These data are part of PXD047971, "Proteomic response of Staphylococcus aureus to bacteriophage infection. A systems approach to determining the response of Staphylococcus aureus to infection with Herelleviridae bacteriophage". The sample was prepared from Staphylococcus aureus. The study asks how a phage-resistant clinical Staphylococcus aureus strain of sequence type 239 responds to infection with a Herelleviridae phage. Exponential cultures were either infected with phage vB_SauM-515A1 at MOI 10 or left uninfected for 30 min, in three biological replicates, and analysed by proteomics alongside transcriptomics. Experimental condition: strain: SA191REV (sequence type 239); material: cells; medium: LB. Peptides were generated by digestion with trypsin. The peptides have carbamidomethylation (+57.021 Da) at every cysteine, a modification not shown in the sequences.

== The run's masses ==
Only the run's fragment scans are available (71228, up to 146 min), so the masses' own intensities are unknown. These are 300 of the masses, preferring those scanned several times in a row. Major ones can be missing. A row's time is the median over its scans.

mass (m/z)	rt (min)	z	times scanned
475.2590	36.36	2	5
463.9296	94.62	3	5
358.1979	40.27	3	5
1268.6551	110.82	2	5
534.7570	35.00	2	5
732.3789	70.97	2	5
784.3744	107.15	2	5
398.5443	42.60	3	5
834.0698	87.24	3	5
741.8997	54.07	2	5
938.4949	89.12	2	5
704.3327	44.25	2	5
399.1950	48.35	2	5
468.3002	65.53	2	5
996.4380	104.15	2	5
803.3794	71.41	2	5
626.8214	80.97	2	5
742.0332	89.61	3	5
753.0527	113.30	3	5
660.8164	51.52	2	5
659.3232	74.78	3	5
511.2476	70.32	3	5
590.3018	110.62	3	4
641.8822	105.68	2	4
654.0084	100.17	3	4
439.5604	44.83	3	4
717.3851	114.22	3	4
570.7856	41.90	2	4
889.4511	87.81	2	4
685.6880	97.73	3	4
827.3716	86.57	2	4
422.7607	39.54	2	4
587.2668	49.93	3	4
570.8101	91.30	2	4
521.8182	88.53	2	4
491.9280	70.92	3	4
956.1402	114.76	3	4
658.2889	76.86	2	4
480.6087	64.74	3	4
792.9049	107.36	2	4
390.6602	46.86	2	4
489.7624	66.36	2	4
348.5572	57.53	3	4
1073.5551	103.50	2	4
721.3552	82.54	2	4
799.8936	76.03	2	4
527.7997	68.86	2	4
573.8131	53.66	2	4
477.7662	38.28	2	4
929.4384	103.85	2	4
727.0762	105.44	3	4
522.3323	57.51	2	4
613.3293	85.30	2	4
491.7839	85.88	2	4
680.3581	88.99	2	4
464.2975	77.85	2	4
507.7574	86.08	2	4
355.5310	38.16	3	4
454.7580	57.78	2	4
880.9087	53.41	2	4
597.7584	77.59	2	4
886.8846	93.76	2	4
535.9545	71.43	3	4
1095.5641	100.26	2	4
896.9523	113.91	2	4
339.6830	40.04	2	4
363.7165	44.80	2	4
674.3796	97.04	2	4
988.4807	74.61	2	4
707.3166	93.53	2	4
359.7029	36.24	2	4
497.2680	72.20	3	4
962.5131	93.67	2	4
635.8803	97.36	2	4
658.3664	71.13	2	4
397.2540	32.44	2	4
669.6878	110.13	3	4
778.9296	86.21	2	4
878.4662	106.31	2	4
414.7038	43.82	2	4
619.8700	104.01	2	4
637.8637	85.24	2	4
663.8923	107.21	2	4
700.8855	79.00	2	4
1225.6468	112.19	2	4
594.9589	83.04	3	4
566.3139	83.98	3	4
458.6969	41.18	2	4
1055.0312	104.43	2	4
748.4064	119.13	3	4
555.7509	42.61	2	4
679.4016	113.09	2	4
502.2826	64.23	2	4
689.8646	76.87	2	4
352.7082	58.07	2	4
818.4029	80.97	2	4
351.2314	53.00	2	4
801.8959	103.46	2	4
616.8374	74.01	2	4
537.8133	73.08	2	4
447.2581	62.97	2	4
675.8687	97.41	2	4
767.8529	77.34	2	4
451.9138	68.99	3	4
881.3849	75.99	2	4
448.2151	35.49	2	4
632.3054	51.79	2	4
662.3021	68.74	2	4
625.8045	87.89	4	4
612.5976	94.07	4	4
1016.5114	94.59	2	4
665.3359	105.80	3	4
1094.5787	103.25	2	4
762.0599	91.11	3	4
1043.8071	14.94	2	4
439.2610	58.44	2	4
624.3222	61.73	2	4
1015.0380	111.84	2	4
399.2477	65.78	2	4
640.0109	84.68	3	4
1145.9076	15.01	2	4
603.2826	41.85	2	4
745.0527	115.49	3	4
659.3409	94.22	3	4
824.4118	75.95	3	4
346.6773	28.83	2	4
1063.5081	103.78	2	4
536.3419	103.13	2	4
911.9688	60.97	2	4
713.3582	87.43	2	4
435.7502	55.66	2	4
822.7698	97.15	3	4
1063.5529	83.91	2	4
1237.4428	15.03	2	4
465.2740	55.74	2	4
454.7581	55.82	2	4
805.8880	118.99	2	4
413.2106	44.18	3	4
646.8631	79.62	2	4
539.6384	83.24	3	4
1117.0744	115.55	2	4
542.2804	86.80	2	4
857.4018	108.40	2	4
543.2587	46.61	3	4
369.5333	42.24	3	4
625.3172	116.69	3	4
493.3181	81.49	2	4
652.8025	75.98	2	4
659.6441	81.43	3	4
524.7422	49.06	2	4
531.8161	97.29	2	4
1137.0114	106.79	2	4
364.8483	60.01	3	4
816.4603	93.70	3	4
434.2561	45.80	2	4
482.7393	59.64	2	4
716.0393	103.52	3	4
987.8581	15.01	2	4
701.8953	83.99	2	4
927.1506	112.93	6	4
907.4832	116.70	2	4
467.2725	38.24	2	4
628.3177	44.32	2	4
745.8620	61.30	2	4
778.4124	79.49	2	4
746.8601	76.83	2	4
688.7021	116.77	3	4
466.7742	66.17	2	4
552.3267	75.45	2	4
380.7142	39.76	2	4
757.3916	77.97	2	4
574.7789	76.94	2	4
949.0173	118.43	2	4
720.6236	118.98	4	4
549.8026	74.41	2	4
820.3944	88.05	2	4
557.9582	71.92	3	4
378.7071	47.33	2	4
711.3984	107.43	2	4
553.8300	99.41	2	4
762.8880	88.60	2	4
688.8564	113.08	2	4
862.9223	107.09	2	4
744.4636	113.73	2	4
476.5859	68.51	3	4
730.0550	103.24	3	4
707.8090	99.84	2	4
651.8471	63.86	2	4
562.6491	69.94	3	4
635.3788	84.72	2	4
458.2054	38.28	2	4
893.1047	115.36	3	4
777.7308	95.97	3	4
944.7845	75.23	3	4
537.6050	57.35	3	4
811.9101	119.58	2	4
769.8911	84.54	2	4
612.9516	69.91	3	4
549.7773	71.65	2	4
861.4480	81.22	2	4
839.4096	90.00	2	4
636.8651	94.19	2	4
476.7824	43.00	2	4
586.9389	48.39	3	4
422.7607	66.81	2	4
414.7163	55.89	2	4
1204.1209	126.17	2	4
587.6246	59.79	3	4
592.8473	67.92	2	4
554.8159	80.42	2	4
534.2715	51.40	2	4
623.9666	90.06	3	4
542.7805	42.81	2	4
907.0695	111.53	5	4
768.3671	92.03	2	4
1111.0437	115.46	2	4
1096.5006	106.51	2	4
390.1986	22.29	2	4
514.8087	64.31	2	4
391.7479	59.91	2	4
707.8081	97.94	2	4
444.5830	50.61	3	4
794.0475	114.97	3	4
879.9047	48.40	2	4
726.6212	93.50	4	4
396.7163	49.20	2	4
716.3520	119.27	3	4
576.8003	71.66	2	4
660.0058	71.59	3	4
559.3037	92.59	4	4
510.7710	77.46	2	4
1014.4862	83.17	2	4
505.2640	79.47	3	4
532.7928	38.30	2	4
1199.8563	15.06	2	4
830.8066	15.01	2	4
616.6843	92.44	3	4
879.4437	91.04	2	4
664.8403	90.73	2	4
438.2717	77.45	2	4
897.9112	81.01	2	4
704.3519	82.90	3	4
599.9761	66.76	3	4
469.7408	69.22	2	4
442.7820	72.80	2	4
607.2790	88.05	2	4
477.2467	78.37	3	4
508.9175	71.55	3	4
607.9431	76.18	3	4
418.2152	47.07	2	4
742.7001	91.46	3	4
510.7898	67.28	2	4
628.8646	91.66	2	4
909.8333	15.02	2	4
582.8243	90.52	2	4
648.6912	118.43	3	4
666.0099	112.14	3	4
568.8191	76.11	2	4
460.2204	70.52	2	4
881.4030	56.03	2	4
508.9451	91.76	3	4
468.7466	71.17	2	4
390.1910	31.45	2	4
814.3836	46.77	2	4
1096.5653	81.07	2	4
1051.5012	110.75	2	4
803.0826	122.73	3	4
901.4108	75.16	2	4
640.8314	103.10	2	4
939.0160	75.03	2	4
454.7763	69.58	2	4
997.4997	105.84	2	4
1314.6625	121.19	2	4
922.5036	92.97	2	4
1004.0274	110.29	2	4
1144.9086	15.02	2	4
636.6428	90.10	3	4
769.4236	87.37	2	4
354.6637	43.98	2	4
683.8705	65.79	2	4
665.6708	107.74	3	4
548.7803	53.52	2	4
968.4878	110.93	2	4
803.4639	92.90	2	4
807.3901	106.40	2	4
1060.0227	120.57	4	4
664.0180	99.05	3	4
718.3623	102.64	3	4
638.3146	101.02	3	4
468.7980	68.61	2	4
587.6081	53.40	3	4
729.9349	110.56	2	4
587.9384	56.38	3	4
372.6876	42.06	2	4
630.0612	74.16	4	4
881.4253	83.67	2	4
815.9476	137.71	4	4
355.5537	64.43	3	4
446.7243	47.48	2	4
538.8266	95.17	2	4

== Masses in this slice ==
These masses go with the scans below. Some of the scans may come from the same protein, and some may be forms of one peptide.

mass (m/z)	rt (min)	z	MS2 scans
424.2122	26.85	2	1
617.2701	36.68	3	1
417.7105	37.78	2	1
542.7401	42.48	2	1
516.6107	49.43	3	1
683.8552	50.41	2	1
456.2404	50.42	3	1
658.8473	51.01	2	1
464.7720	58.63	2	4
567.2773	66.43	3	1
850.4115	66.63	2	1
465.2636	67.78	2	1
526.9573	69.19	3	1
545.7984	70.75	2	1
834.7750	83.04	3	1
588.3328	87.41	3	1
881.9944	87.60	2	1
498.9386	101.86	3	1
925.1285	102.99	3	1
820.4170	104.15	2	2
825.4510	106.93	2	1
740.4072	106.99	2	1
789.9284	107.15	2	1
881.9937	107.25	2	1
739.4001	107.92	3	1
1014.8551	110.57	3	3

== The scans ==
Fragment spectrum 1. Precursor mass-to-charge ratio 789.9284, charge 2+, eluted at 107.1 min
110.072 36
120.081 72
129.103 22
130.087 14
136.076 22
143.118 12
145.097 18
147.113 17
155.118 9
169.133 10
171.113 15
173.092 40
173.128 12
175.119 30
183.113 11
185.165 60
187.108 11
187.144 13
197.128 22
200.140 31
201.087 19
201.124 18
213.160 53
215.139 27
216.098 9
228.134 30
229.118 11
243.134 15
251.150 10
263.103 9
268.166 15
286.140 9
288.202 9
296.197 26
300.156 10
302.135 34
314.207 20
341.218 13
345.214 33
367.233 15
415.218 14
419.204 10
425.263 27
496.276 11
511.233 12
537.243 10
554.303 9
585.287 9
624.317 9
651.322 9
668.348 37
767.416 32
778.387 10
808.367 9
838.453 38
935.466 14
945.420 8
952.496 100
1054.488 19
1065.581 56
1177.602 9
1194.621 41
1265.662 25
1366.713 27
Marked peaks:
ion	m/z
y1 +R	175.119
y2 +L	288.202
y3 +H	425.263
y4 +E	554.303
y5 +N	668.348
y6 +V	767.416
y7 +A	838.453
y8 +N	952.496
y9 +I	1065.581
y10 +E	1194.621
y11 +A	1265.662
y12 +T	1366.713
b2 +VL	213.160
b3 +T	314.207
y5-NH3	651.322
y8-NH3	935.466
y10-NH3	1177.602
b3-H2O	296.197
b4-H2O	367.233
b5-H2O	496.276
a2	185.165
internal AV-CO	143.118
internal TA-CO	145.097
internal AV	171.113
internal TA	173.092
internal LT-CO	187.144
internal LT-H2O	197.128
internal IN-CO	200.140
internal AE	201.087
internal LT	215.139
internal IN	228.134
internal EI	243.134
internal HL	251.150
internal TAE	302.135
internal LTAE	415.218
immonium H	110.072
Suggested sequence: VLTAEINAVNEHLR
ID confidence: 0.90

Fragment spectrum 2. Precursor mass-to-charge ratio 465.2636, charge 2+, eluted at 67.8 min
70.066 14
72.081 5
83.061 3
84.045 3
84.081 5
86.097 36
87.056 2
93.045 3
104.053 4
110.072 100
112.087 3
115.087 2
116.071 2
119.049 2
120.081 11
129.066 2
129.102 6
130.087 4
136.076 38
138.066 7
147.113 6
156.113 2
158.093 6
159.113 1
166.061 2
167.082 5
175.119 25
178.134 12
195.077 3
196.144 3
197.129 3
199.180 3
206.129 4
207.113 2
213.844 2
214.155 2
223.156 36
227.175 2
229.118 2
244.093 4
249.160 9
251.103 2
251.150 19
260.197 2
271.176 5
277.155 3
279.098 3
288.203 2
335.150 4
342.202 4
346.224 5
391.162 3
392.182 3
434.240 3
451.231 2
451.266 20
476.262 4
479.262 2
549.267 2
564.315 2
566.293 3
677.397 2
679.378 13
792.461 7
Marked peaks:
ion	m/z
y1 +R	175.119
y2 +L	288.203
y3 +Y	451.266
y4 +N(+0.98)	566.293
y5 +L	679.378
y6 +L	792.461
b2 +HL	251.150
b4 +LN(+0.98)	479.262
y1-NH3	158.093
y2-NH3	271.176
y3-NH3	434.240
y4-NH3	549.267
b3-H2O	346.224
a2	223.156
internal LL-CO	199.180
internal LL	227.175
internal LN(+0.98)	229.118
internal YL-CO	249.160
internal N(+0.98)Y-CO	251.103
internal YL	277.155
internal N(+0.98)Y	279.098
internal LLN(+0.98)	342.202
internal LN(+0.98)Y	392.182
immonium L/I	86.097
immonium H	110.072
immonium R-NH3	112.087
immonium Y	136.076
Suggested sequence: HLLN(+0.98)YLR
ID confidence: 0.99

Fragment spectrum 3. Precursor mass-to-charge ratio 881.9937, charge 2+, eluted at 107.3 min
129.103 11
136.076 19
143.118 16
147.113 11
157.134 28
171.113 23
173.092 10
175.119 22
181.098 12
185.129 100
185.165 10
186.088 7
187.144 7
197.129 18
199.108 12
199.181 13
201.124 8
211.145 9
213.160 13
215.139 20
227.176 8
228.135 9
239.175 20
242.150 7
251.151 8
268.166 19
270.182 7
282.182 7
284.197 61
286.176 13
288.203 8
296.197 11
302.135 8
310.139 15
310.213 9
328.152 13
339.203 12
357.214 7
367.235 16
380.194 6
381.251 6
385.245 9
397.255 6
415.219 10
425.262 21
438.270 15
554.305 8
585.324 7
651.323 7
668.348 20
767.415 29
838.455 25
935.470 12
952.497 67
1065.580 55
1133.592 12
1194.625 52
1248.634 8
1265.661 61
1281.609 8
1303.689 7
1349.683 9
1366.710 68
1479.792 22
Compared with scan 1, this peptide measures about 184.13 Da heavier. Recurring here: that scan's y5, y6, y7, y8, y9, y10, y11 and y12.
Marked peaks:
ion	m/z
y1 +R	175.119
y2 +L	288.203
y3 +H	425.262
y4 +E	554.305
y5 +N	668.348
y6 +V	767.415
y7 +A	838.455
y8 +N	952.497
y9 +I	1065.580
y10 +E	1194.625
y11 +A	1265.661
y12 +T	1366.710
y13 +L	1479.792
b2 +IA	185.129
b3 +V	284.197
y5-NH3	651.323
y8-NH3	935.470
y11-NH3	1248.634
y12-NH3	1349.683
a2	157.134
internal AV-CO	143.118
internal AV	171.113
internal TA	173.092
internal VL-CO	185.165
internal NA	186.088
internal LT-CO	187.144
internal LT-H2O	197.129
internal VL	213.160
internal LT	215.139
internal IN	228.135
internal HL	251.151
internal LTA-H2O	268.166
internal LTA	286.176
internal TAE	302.135
internal EHL	380.194
internal AVLT	385.245
internal LTAE	415.219
Suggested sequence: IAVLTAEINAVNEHLR
ID confidence: 0.99

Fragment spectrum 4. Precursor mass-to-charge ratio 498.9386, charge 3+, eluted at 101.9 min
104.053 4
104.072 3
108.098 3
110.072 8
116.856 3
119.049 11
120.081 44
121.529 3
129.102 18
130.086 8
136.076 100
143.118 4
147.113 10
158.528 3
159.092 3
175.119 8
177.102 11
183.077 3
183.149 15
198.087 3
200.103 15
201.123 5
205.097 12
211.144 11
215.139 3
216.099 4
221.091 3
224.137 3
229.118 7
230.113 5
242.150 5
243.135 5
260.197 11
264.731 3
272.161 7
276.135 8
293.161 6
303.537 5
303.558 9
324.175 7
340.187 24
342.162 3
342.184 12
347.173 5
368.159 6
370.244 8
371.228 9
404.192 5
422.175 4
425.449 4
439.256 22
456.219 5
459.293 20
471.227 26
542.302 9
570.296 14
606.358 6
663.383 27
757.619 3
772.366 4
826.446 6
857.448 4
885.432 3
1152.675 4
Marked peaks:
ion	m/z
y1 +K	147.113
y2 +L	260.197
y4 +AQ	459.293
y5 +F	606.358
y6 +G	663.383
y7 +Y	826.446
b3 +MPI	342.184
b4 +E	471.227
b5 +V	570.296
y1-H2O	129.102
y1-NH3	130.086
y3-H2O	370.244
y3-NH3	371.228
b3-H2O	324.175
a5	542.302
internal GF-CO	177.102
internal PI-CO	183.149
internal AQ	200.103
internal EV-CO	201.123
internal GF	205.097
internal PI	211.144
internal IE-CO	215.139
internal YG	221.091
internal EV	229.118
internal QL	242.150
internal IE	243.135
internal GFA	276.135
internal PIE	340.187
internal FAQ	347.173
internal YGF	368.159
internal GFAQ	404.192
internal PIEV	439.256
immonium M	104.053
immonium F	120.081
immonium Y	136.076
Suggested sequence: MPIEVVYGFAQLK
ID confidence: 0.99

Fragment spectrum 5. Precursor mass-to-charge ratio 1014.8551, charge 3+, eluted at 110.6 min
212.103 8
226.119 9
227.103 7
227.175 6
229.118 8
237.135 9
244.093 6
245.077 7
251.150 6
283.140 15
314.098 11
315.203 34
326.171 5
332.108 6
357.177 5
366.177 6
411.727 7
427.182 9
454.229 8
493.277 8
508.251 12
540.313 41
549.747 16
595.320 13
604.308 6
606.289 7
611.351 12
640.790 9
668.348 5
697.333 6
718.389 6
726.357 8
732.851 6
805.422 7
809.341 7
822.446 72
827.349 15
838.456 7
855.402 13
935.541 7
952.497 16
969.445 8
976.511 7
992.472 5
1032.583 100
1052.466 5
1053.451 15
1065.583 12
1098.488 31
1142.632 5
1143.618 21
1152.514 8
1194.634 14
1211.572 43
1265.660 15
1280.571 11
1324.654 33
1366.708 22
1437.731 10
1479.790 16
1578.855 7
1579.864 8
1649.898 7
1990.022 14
Against scan 3, this peptide measures about 1279.57 Da heavier. The peaks in common include scan 3's y5, y7, y8, y9, y10, y11, y12 and y13.
Marked peaks:
ion	m/z
y5	668.348
y7 +AV	838.456
y8 +N	952.497
y9 +I	1065.583
y10 +E	1194.634
y11 +A	1265.660
y12 +T	1366.708
y13 +L	1479.790
y14 +V	1578.855
y15 +A	1649.898
b2 +VH	237.135
b3 +E	366.177
b8	827.349
b10 +PE	1053.451
b11 +V	1152.514
b12 +Q	1280.571
b12(2+)	640.790
b13(2+) +I	697.333
b14(2+) +A	732.851
y21-NH3(2+)	1143.618
b8-H2O	809.341
internal PEV	326.171
internal EVQ	357.177
internal PEVQ	454.229
y14+i	1579.864
Suggested sequence: VHETDTGSPEVQIAVLTAEINAVNEHLR
ID confidence: 0.99

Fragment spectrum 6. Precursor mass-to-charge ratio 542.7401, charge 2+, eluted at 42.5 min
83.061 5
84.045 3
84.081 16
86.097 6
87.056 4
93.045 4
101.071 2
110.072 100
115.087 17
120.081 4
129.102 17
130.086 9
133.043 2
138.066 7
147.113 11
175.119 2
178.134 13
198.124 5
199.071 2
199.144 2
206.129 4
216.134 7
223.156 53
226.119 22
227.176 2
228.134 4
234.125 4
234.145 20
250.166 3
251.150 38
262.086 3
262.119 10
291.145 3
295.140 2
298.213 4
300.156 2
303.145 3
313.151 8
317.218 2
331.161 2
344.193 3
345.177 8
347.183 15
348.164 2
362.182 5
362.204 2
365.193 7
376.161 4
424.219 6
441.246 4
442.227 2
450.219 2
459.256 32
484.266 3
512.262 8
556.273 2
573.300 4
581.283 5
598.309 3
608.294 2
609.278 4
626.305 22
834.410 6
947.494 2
Marked peaks:
ion	m/z
y1 +K	147.113
y2 +S	234.145
y4 +SE	450.219
y1-H2O	129.102
y1-NH3	130.086
y2-H2O	216.134
y3-H2O	345.177
a1	133.043
a2	262.086
immonium E-H2O	84.045
immonium K-NH3	84.081
immonium L/I	86.097
Suggested sequence: CETMLSESK
ID confidence: 0.40
Also possible: something else - 0.60

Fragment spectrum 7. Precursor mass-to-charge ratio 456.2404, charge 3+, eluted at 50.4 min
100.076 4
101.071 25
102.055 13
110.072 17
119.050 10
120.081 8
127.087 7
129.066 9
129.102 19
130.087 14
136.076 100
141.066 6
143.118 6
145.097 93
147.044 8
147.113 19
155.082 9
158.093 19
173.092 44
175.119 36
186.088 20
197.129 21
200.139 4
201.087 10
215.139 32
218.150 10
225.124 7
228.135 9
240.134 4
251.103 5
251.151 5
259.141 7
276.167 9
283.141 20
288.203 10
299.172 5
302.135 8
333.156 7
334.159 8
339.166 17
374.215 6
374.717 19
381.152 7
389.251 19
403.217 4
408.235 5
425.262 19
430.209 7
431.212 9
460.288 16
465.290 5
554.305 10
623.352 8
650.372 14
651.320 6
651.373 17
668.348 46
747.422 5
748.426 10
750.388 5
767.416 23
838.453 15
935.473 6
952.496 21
Relative to scan 1, this peptide measures about 212.14 Da lighter. Recurring here: scan 1's y1, y2, y3, y4, y5, y6, y7 and y8.
Marked peaks:
ion	m/z
y1 +R	175.119
y2 +L	288.203
y3 +H	425.262
y4 +E	554.305
y5 +N	668.348
y6 +V	767.416
y7 +A	838.453
y8 +N	952.496
b2 +TA	173.092
b3 +E	302.135
y1-NH3	158.093
y3-NH3	408.235
y5-NH3	651.320
y6-NH3	750.388
y8-NH3	935.473
b2-H2O	155.082
a2	145.097
internal INA	299.172
internal NEH	381.152
immonium E	102.055
immonium H	110.072
Suggested sequence: TAEINAVNEHLR
ID confidence: 0.99

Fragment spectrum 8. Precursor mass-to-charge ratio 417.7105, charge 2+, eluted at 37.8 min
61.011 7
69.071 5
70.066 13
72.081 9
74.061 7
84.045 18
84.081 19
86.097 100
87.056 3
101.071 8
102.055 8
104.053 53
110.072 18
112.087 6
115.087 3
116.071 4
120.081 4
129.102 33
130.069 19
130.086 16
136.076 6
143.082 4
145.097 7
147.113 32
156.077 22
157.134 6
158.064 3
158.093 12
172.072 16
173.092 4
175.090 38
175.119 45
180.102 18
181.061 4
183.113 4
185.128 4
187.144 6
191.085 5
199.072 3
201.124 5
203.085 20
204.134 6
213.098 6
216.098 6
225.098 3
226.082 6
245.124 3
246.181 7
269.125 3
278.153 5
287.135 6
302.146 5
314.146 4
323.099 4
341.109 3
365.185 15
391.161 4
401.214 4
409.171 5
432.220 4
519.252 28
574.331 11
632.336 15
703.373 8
Marked peaks:
ion	m/z
y1 +R	175.119
y3 +QE	432.220
y4 +S	519.252
y5 +I	632.336
y6 +A	703.373
b2 +MA	203.085
y1-NH3	158.093
y2-NH3	287.135
a2	175.090
internal AI-CO	157.134
internal IS-H2O	183.113
internal AI	185.128
internal IS	201.124
internal SQ	216.098
immonium E-H2O	84.045
immonium L/I	86.097
immonium Q	101.071
immonium E	102.055
immonium M	104.053
immonium R-NH3	112.087
Suggested sequence: MAISQER
ID confidence: 0.98

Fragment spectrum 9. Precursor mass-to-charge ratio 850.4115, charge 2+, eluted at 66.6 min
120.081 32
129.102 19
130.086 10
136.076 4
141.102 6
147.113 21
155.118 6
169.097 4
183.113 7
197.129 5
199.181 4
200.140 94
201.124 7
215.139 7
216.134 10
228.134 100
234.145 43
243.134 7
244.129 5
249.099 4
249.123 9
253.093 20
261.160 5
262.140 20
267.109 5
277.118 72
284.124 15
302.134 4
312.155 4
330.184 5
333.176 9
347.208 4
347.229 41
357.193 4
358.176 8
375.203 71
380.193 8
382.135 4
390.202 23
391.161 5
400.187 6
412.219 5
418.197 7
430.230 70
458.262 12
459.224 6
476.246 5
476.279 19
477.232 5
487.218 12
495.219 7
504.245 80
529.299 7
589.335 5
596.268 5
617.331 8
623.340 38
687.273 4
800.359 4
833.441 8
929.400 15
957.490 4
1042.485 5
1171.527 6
Marked peaks:
ion	m/z
y1 +K	147.113
y2 +D	262.140
y3 +A	333.176
y4 +P	430.230
y5 +V	529.299
y9	957.490
b2 +IE	243.134
b3 +H	380.193
b4 +D	495.219
b5 +T	596.268
b7 +FG	800.359
b8 +E	929.400
b9 +I	1042.485
b10 +E	1171.527
y1-H2O	129.102
y1-NH3	130.086
y2-H2O	244.129
y4-H2O	412.219
a2	215.139
internal PAD	284.124
internal EHD	382.135
immonium F	120.081
Suggested sequence: IEHDTFGEIEVPADK
ID confidence: 0.99

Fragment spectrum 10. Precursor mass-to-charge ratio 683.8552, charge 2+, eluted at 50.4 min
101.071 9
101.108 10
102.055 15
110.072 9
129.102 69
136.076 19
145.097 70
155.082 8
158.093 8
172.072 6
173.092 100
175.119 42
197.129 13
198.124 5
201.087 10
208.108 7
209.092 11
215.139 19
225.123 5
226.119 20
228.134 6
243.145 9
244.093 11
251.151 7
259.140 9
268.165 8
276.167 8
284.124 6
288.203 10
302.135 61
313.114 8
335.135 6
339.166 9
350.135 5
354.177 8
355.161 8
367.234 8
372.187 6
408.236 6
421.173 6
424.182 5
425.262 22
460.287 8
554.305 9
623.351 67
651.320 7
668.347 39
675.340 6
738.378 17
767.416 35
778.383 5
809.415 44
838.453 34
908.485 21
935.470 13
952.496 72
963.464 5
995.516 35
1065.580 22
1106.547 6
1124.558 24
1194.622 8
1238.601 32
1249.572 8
Same neutral mass as scan 7, in a different charge state and at about the same time. Recurring here: that scan's y1, y2, y3, y4, y5, y6, y7 and y8.
Marked peaks:
ion	m/z
y1 +R	175.119
y2 +L	288.203
y3 +H	425.262
y4 +E	554.305
y5 +N	668.347
y6 +V	767.416
y7 +A	838.453
y8 +N	952.496
y9 +I	1065.580
y10 +E	1194.622
b2 +TA	173.092
b3 +E	302.135
y1-NH3	158.093
y3-NH3	408.236
y5-NH3	651.320
y8-NH3	935.470
b2-H2O	155.082
b3-H2O	284.124
a2	145.097
prec-NH3(2+)	675.340
internal AE	201.087
internal IN	228.134
internal NE	244.093
internal HL	251.151
immonium E	102.055
immonium H	110.072
Suggested sequence: TAEINAVNEHLR
ID confidence: 0.99

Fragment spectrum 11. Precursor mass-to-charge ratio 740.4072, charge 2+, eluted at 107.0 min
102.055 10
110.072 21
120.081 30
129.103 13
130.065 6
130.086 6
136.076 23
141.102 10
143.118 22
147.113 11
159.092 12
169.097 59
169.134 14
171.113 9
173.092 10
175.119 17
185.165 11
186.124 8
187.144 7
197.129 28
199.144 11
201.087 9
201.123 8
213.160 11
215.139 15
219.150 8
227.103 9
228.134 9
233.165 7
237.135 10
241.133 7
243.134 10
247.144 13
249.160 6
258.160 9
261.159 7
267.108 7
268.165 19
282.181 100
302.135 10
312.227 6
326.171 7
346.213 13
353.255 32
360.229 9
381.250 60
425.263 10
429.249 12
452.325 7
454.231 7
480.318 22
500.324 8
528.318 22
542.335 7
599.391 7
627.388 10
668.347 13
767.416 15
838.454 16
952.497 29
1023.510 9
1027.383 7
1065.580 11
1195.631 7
Compared with scan 1, the neutral mass is about 99.04 Da lighter. Shared peaks include scan 1's y1, y3, y5, y6, y7, y8 and y9.
Marked peaks:
ion	m/z
y1 +R	175.119
y3 +HL	425.263
y5 +NE	668.347
y6 +V	767.416
y7 +A	838.454
y8 +N	952.497
y9 +I	1065.580
b2 +LT	215.139
b2-H2O	197.129
b3-H2O	268.165
a2	187.144
internal TAE	302.135
immonium E	102.055
immonium H	110.072
Suggested sequence: LTAEINAVNEHLR
ID confidence: 0.90

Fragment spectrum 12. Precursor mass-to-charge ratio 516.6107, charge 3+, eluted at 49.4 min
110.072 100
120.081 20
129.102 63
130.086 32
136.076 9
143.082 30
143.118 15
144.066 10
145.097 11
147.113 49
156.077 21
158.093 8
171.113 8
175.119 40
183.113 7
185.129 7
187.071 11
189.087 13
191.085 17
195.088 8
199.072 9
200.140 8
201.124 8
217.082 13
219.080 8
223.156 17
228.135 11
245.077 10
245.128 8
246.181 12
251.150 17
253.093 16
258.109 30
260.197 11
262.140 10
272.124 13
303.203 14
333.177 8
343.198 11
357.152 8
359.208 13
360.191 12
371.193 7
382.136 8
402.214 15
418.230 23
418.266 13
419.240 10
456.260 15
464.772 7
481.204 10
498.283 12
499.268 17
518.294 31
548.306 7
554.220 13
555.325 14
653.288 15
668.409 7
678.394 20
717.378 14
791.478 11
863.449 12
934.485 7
Marked peaks:
ion	m/z
y1 +K	147.113
y2 +L	260.197
y4 +GT	418.266
y5 +H	555.325
y6 +L	668.409
b5	554.220
b6 +V	653.288
y1-H2O	129.102
y1-NH3	130.086
y4-NH3(2+)	201.124
a2	145.097
internal HDE	382.136
internal HDEV	481.204
immonium H	110.072
Suggested sequence: TAHDEVVQLHGTLK
ID confidence: 0.99

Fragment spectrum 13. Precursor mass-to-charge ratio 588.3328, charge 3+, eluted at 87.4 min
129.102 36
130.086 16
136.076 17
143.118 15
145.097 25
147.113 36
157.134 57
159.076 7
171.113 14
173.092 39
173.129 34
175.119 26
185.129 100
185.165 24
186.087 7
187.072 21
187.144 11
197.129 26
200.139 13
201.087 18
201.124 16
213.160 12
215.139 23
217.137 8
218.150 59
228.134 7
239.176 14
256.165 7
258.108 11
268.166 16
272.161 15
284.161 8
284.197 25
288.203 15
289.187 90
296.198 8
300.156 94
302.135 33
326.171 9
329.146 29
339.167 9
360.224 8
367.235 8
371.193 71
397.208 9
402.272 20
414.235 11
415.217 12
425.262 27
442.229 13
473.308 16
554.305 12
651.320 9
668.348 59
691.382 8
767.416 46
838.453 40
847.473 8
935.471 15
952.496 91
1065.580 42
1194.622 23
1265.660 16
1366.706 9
Same neutral mass as scan 3, at another charge, but 20 min earlier. The peaks in common include that scan's y5, y6, y7, y8, y9, y10, y11 and y12.
Marked peaks:
ion	m/z
y1 +R	175.119
y2 +L	288.203
y3 +H	425.262
y4 +E	554.305
y5 +N	668.348
y6 +V	767.416
y7 +A	838.453
y8 +N	952.496
y9 +I	1065.580
y10 +E	1194.622
y11 +A	1265.660
y12 +T	1366.706
b2 +IA	185.129
b3 +V	284.197
y5-NH3	651.320
y8-NH3	935.471
a2	157.134
internal TAE	302.135
internal LTAE	415.217
Suggested sequence: IAVLTAEINAVNEHLR
ID confidence: 0.99

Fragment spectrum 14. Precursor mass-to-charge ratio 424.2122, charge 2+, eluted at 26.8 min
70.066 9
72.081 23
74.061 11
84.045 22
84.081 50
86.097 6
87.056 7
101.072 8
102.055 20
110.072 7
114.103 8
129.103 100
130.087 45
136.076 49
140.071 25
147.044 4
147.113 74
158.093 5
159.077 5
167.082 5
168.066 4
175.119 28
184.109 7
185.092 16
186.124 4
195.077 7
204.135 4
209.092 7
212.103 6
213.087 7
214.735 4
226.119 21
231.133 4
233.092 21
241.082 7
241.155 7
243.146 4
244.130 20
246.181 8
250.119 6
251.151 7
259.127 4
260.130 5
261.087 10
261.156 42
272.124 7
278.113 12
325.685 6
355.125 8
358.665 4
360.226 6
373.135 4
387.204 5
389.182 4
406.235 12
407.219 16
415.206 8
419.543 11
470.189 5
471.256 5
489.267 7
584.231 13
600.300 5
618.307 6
Marked peaks:
ion	m/z
y1 +K	147.113
y2 +V	246.181
y3 +N	360.226
y4 +E	489.267
y5 +E	618.307
y1-H2O	129.103
y1-NH3	130.087
y4-H2O	471.256
y5-H2O	600.300
b2-H2O	212.103
b2-NH3	213.087
b4-H2O	470.189
b5-H2O	584.231
a1	101.072
prec-H2O(2+)	415.206
internal EEN-H2O	355.125
internal EEN	373.135
immonium V	72.081
immonium T	74.061
immonium E-H2O	84.045
immonium K-NH3	84.081
immonium N	87.056
immonium E	102.055
Suggested sequence: QTEENVK
ID confidence: 0.95

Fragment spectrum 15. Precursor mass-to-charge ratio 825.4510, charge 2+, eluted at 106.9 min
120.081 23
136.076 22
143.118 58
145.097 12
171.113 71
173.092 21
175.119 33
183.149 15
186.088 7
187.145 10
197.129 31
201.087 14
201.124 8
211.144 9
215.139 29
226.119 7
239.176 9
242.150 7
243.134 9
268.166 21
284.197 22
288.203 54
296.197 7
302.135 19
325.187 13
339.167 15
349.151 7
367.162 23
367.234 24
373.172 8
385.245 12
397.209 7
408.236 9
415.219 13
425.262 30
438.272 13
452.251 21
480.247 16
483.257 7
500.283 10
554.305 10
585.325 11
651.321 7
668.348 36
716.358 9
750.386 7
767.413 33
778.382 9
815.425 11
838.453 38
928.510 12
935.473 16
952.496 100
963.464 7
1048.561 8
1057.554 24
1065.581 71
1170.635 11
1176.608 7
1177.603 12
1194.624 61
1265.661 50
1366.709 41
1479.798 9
Relative to scan 1, the neutral mass is about 71.05 Da heavier. Shared peaks include scan 1's y5, y6, y7, y8, y9, y10, y11 and y12. Moved by the same mass: that scan's b2 to 284.197 (b3 here), b3 to 385.245 (b4 here).
Marked peaks:
ion	m/z
y1 +R	175.119
y2 +L	288.203
y3 +H	425.262
y4 +E	554.305
y5 +N	668.348
y6 +V	767.413
y7 +A	838.453
y8 +N	952.496
y9 +I	1065.581
y10 +E	1194.624
y11 +A	1265.661
y12 +T	1366.709
y13 +L	1479.798
b2 +AV	171.113
b3 +L	284.197
b4 +T	385.245
b6 +AE	585.325
y3-NH3	408.236
y5-NH3	651.321
y6-NH3	750.386
y8-NH3	935.473
y9-NH3	1048.561
y10-H2O	1176.608
y10-NH3	1177.603
b4-H2O	367.234
b5-H2O	438.272
a2	143.118
internal TA-CO	145.097
internal TA	173.092
internal NA	186.088
internal LT-CO	187.145
internal LT-H2O	197.129
internal AE	201.087
internal LT	215.139
internal EI	243.134
internal TAE	302.135
internal LTAE	415.219
Suggested sequence: AVLTAEINAVNEHLR
ID confidence: 0.99

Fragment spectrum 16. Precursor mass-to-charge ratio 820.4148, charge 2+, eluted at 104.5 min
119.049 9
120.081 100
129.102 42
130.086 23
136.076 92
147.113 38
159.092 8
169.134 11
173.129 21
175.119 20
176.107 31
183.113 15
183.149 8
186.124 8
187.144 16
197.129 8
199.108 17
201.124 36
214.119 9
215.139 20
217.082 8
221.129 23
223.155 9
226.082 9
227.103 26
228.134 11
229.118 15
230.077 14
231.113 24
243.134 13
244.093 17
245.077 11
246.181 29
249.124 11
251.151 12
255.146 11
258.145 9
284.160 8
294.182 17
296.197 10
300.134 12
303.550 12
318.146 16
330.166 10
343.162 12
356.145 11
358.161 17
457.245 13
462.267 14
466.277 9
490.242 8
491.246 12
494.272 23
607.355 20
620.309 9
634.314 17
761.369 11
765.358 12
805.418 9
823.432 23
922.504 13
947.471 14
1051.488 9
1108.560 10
Marked peaks:
ion	m/z
y1 +K	147.113
y2 +F	294.182
y3 +Y	457.245
y4 +Y	620.309
b2 +FT	249.124
y1-H2O	129.102
y1-NH3	130.086
b2-H2O	231.113
b3-H2O	318.146
a2	221.129
internal TID	330.166
internal IDE	358.161
immonium F	120.081
immonium Y	136.076
Suggested sequence: FTSLTIDELYYFK
ID confidence: 0.90
Likely interfering peptide: SGLVHISEVADNYVENVEEHLSVGDEVDVK, charge 4, m/z 821.15; its peaks: y2 246.181, b3 258.145, b5 494.272, b6 607.355, y7 761.369, b8 823.432, b9 922.504, y9 947.471, b11 1108.560

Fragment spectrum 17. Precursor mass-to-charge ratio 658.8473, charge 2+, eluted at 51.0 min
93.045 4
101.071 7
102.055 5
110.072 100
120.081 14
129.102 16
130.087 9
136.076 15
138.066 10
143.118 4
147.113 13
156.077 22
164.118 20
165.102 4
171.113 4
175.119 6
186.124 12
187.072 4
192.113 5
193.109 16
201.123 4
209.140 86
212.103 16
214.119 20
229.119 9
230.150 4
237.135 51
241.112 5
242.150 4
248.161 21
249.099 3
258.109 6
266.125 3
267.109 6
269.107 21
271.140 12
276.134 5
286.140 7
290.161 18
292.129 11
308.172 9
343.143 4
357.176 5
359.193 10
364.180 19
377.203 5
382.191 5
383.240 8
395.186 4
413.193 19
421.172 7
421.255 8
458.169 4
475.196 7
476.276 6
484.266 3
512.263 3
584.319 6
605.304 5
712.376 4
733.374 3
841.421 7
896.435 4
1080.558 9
Marked peaks:
ion	m/z
y1 +K	147.113
y2 +T	248.161
y3 +E	377.203
y4 +V	476.276
y6 +QE	733.374
y7 +Y	896.435
y9 +AL	1080.558
b2 +HV	237.135
b3 +A	308.172
b4 +L	421.255
b5 +Y	584.319
b6 +Q	712.376
b7 +E	841.421
y1-H2O	129.102
y1-NH3	130.087
y2-H2O	230.150
y3-H2O	359.193
b3-H2O	290.161
a2	209.140
internal VA-CO	143.118
internal VA	171.113
internal EV-CO	201.123
internal EV	229.119
internal QE	258.109
internal YQ	292.129
internal QEV	357.176
internal YQE	421.172
immonium Q	101.071
immonium E	102.055
immonium H	110.072
immonium Y	136.076
Suggested sequence: HVALYQEVETK
ID confidence: 0.99

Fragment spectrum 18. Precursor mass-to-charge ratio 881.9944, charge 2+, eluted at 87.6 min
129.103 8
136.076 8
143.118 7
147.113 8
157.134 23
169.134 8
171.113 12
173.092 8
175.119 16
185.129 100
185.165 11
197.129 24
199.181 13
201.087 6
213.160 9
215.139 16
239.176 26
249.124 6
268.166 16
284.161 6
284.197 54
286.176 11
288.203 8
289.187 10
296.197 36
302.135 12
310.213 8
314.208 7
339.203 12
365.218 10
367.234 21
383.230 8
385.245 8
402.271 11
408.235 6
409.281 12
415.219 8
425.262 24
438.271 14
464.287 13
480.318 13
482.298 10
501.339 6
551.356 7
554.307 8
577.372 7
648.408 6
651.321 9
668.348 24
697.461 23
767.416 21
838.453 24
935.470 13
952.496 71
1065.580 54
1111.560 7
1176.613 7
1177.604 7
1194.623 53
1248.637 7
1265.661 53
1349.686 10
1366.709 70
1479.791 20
Same precursor as scan 3, but 20 min earlier. Recurring here: that scan's y6, y7, y8, y9, y10, y11, y12 and y13.
Marked peaks:
ion	m/z
y1 +R	175.119
y2 +L	288.203
y3 +H	425.262
y4 +E	554.307
y5 +N	668.348
y6 +V	767.416
y7 +A	838.453
y8 +N	952.496
y9 +I	1065.580
y10 +E	1194.623
y11 +A	1265.661
y12 +T	1366.709
y13 +L	1479.791
b2 +IA	185.129
b3 +V	284.197
y3-NH3	408.235
y5-NH3	651.321
y8-NH3	935.470
y10-H2O	1176.613
y10-NH3	1177.604
y11-NH3	1248.637
y12-NH3	1349.686
b5-H2O	480.318
b6-H2O	551.356
a2	157.134
internal AV-CO	143.118
internal AV	171.113
internal TA	173.092
internal VL-CO	185.165
internal LT-H2O	197.129
internal AE	201.087
internal VL	213.160
internal LT	215.139
internal LTA-H2O	268.166
internal LTA	286.176
internal VLT-H2O	296.197
internal TAE	302.135
internal VLT	314.208
internal AVLT	385.245
internal LTAE	415.219
Suggested sequence: IAVLTAEINAVNEHLR
ID confidence: 0.99

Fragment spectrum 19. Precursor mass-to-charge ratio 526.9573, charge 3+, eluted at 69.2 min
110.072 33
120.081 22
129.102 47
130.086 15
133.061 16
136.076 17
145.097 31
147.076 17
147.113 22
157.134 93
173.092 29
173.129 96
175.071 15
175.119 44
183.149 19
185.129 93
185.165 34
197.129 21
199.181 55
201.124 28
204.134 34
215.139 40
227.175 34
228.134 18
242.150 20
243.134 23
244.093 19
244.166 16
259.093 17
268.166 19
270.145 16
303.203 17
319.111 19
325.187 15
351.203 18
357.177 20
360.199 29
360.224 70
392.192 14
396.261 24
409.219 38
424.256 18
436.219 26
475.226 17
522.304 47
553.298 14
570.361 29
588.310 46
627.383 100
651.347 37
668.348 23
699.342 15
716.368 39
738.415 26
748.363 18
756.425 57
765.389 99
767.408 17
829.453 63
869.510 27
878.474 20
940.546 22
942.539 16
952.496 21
Same neutral mass as scan 1, at another charge, but 38 min earlier. Recurring here: scan 1's y1, y5 and y8.
Marked peaks:
ion	m/z
y1 +R	175.119
y5	668.348
y8 +NAV	952.496
a2	185.165
immonium H	110.072
Suggested sequence: VLTAEINAVNEHLR
ID confidence: 0.65
Also possible: something else - 0.35

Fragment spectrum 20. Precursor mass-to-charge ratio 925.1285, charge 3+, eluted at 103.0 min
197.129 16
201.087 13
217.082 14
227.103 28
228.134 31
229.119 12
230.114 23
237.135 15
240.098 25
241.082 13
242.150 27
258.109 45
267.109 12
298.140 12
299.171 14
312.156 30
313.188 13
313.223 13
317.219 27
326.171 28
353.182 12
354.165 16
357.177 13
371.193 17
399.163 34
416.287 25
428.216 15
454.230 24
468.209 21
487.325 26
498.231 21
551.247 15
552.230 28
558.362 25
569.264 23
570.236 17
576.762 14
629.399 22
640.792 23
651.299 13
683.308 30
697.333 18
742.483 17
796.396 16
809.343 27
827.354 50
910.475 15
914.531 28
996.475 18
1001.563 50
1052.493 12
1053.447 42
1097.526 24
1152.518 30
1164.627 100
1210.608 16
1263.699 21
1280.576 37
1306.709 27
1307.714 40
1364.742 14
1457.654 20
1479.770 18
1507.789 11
Against scan 5, the neutral mass is about 269.18 Da lighter. Shared peaks include that scan's b2, b8, b10, b11, b12, b12(2+) and b13(2+). Moved by the same mass: scan 5's y5 to 399.163 (y3 here), y7 to 569.264 (y5 here), y9 to 796.396 (y7 here), y11 to 996.475 (y9 here), y12 to 1097.526 (y10 here).
Marked peaks:
ion	m/z
y3 +NEH	399.163
y4 +V	498.231
y5 +A	569.264
y7 +IN	796.396
y9 +AE	996.475
y10 +T	1097.526
y11 +L	1210.608
b2 +VH	237.135
b8	827.354
b10 +PE	1053.447
b11 +V	1152.518
b11(2+)	576.762
b12 +Q	1280.576
b12(2+)	640.792
b13(2+) +I	697.333
y2-H2O	267.109
b8-H2O	809.343
internal INA	299.171
internal QIA	313.188
internal PEV	326.171
internal EVQ	357.177
internal AEIN	428.216
internal PEVQ	454.230
Suggested sequence: VHETDTGSPEVQIAVLTAEINAVNEH
ID confidence: 0.99

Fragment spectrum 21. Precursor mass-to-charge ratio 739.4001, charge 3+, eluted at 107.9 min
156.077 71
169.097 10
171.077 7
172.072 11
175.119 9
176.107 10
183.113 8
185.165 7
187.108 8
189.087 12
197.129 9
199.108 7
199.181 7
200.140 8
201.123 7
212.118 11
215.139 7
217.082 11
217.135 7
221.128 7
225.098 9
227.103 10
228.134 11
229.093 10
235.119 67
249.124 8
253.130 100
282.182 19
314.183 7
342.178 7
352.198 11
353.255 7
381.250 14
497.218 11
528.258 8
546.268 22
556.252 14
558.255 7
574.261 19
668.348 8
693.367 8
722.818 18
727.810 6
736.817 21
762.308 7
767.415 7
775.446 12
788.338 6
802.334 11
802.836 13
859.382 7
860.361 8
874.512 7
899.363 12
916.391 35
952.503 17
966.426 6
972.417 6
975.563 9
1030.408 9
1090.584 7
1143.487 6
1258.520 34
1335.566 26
Marked peaks:
ion	m/z
y1 +R	175.119
y5	668.348
y6 +V	767.415
y8 +NA	952.503
b2 +PE	227.103
a2	199.108
Suggested sequence: PEVQIAVLTAEINAVNEHLR
ID confidence: 0.45
Also possible: something else - 0.55

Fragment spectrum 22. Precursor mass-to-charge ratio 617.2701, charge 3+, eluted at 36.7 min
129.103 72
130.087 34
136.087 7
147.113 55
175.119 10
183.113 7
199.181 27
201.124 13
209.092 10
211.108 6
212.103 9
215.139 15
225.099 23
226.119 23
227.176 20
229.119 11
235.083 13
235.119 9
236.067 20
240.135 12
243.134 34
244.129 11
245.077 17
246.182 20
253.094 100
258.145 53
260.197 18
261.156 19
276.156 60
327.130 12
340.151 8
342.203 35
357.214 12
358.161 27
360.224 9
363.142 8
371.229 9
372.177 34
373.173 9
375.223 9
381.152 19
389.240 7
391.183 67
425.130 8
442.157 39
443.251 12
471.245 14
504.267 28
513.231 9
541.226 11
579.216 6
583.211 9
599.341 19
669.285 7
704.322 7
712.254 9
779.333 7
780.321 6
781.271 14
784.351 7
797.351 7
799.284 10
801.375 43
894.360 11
Marked peaks:
ion	m/z
y1 +K	147.113
y2 +N	261.156
y3 +V	360.224
y6 +NDD	704.322
y7 +P	801.375
b2 +DH	253.094
b3 +Q	381.152
b5 +SD	583.211
b6 +E	712.254
b7 +S	799.284
y1-H2O	129.103
y1-NH3	130.087
y2-NH3	244.129
y7-NH3	784.351
b2-H2O	235.083
b3-H2O	363.142
b7-H2O	781.271
b8-H2O	894.360
a2	225.099
internal PND	327.130
internal PNDD	442.157
internal PNDDV	541.226
Suggested sequence: DHQSDESIHPNDDVNK
ID confidence: 0.99

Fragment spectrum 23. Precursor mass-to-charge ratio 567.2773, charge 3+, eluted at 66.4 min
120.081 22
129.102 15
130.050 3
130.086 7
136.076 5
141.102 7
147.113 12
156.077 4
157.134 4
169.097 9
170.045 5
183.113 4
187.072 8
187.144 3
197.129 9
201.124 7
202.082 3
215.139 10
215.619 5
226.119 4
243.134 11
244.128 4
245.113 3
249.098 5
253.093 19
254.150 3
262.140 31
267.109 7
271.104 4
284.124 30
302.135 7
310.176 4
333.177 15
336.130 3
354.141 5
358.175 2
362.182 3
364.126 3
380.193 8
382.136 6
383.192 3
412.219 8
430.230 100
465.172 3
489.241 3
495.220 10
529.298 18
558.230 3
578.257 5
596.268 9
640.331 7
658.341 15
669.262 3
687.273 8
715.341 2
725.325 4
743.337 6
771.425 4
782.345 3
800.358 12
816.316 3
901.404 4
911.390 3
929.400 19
The same neutral mass as scan 9, in a different charge state and at about the same time. Shared peaks include that scan's b5, b7, b8, y1, y2, y3, y4 and y5.
Marked peaks:
ion	m/z
y1 +K	147.113
y2 +D	262.140
y3 +A	333.177
y4 +P	430.230
y4(2+)	215.619
y5 +V	529.298
y6 +E	658.341
y7 +I	771.425
b2 +IE	243.134
b3 +H	380.193
b4 +D	495.220
b5 +T	596.268
b6 +F	743.337
b7 +G	800.358
b8 +E	929.400
y1-H2O	129.102
y1-NH3	130.086
y2-H2O	244.128
y2-NH3	245.113
y4-H2O	412.219
y6-H2O	640.331
b3-H2O	362.182
b5-H2O	578.257
b6-H2O	725.325
b7-H2O	782.345
b8-H2O	911.390
a2	215.139
a6	715.341
a8	901.404
internal PA-CO	141.102
internal PA	169.097
internal GE	187.072
internal VP	197.129
internal EH-H2O	249.098
internal HD	253.093
internal EH	267.109
internal PAD	284.124
internal HDT-H2O	336.130
internal HDT	354.141
internal EHD-H2O	364.126
internal EHD	382.136
internal VPAD	383.192
immonium F	120.081
Suggested sequence: IEHDTFGEIEVPADK
ID confidence: 0.99

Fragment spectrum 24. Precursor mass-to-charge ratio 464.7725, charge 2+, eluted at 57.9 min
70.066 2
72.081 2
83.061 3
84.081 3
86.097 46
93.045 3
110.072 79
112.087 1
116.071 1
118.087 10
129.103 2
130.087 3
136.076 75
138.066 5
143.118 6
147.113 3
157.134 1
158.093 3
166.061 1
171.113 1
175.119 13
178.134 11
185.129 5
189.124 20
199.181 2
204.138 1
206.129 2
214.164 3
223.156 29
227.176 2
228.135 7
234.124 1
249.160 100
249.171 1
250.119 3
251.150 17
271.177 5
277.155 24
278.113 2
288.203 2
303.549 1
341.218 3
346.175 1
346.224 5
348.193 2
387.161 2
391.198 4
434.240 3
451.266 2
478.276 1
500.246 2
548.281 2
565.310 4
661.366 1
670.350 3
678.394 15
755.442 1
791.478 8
Relative to scan 2, this peptide measures about 0.98 Da lighter. Recurring here: scan 2's b2, y1, y2 and y3. Moved by the same mass: that scan's b4 to 478.276, y4 to 565.310, y5 to 678.394, y6 to 791.478.
Marked peaks:
ion	m/z
y1 +R	175.119
y2 +L	288.203
y3 +Y	451.266
y4 +N	565.310
y5 +L	678.394
y6 +L	791.478
b2 +HL	251.150
b4 +LN	478.276
y1-NH3	158.093
y2-NH3	271.177
y3-NH3	434.240
y4-NH3	548.281
y5-NH3	661.366
b3-H2O	346.224
a2	223.156
internal LL-CO	199.181
internal LL	227.176
internal LN	228.135
internal YL-CO	249.160
internal NY-CO	250.119
internal YL	277.155
internal NY	278.113
internal LLN	341.218
internal LNY	391.198
immonium L/I	86.097
immonium H	110.072
immonium R-NH3	112.087
immonium Y	136.076
Suggested sequence: HLLNYLR
ID confidence: 0.99

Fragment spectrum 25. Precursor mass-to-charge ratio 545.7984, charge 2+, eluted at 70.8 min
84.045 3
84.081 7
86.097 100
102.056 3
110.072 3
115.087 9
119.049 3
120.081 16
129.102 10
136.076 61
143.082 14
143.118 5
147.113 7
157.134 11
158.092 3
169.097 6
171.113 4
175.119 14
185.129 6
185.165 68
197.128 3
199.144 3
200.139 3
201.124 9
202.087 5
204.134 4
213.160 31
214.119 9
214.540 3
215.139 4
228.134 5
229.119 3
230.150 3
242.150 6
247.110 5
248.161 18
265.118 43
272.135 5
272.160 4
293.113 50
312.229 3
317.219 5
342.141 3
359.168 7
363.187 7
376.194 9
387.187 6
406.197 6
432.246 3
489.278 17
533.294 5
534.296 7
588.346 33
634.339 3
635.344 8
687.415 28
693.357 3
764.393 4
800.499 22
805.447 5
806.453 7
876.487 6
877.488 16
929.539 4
Marked peaks:
ion	m/z
y1 +K	147.113
y2 +G	204.134
y3 +L	317.219
y4 +D	432.246
y6 +NF	693.357
y7 +A	764.393
b2 +AA	143.082
b3 +A	214.119
y1-H2O	129.102
a2	115.087
immonium K-NH3	84.081
immonium L/I	86.097
immonium F	120.081
Suggested sequence: AAALANFDLGK
ID confidence: 0.99

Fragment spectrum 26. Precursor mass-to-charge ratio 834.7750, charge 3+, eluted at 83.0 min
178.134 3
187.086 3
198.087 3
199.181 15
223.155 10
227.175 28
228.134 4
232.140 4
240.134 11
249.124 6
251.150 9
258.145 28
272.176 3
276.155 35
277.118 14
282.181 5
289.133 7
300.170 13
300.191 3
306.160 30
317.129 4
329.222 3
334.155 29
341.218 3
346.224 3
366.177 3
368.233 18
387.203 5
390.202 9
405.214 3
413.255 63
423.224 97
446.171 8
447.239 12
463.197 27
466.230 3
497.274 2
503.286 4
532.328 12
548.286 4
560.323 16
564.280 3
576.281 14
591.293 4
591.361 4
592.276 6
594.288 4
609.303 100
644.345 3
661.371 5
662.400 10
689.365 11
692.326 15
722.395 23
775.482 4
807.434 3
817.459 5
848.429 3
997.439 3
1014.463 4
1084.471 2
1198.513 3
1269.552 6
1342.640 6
Marked peaks:
ion	m/z
y4	466.230
y6 +PE	692.326
y9 +NAH	1014.463
y10(2+) +I	564.280
y13 +GTG	1342.640
b2 +HI	251.150
b5 +LNL	591.361
b6 +A	662.400
b7 +I	775.482
y5-H2O(2+)	289.133
y9-NH3	997.439
b3-H2O	346.224
a2	223.155
Suggested sequence: HILNLAIGGTAVGTGINAHPEFGDK
ID confidence: 0.90

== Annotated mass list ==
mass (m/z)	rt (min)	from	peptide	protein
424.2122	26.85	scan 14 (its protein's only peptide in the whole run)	QTEENVK	pbuX (rests on one peptide)
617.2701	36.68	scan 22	DHQSDESIHPNDDVNK	a variant or close relative of fumC
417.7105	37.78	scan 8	MAISQER	rpsO
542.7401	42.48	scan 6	CETMLSESK (only a guess)	a variant or close relative of fumC, if the peptide is right
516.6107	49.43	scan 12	TAHDEVVQLHGTLK	fumC
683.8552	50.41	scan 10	TAEINAVNEHLR	rpsO
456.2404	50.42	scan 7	TAEINAVNEHLR	rpsO
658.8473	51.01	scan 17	HVALYQEVETK	fumC
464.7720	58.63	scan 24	HLLNYLR	rpsO
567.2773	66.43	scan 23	IEHDTFGEIEVPADK	fumC
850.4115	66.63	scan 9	IEHDTFGEIEVPADK	fumC
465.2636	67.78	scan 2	HLLN(+0.98)YLR	rpsO
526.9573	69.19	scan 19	VLTAEINAVNEHLR (uncertain)	rpsO, if the peptide is right
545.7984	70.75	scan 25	AAALANFDLGK	fumC
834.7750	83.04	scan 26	HILNLAIGGTAVGTGINAHPEFGDK	fumC
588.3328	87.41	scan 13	IAVLTAEINAVNEHLR	rpsO
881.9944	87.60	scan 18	IAVLTAEINAVNEHLR	rpsO
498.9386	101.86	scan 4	MPIEVVYGFAQLK	fumC
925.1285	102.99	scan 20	VHETDTGSPEVQIAVLTAEINAVNEH	rpsO
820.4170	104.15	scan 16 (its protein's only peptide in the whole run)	FTSLTIDELYYFK	DUF3885 domain-containing protein (A0AAX2JYI8) (rests on one peptide)
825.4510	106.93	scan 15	AVLTAEINAVNEHLR	rpsO
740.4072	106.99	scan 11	LTAEINAVNEHLR	rpsO
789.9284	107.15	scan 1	VLTAEINAVNEHLR	rpsO
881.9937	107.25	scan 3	IAVLTAEINAVNEHLR	rpsO
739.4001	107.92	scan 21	PEVQIAVLTAEINAVNEHLR (only a guess)	rpsO, if the peptide is right
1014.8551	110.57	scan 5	VHETDTGSPEVQIAVLTAEINAVNEHLR	rpsO

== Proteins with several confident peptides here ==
- Scans 1, 2, 3, 5, 7, 8, 10, 11, 13, 15, 18, 20 and 24: 9 peptides of Small ribosomal subunit protein uS15 (rpsO, Q99UJ9). These scans cover residues 1-7, 17-44 and 65-71 of its 89 residues. Scans 19 and 21 may belong here too.
- Scans 4, 9, 12, 17, 22, 23, 25 and 26: 7 peptides of Fumarate hydratase class II (fumC, P64172) or of its close relatives. Scan 6 may belong here too.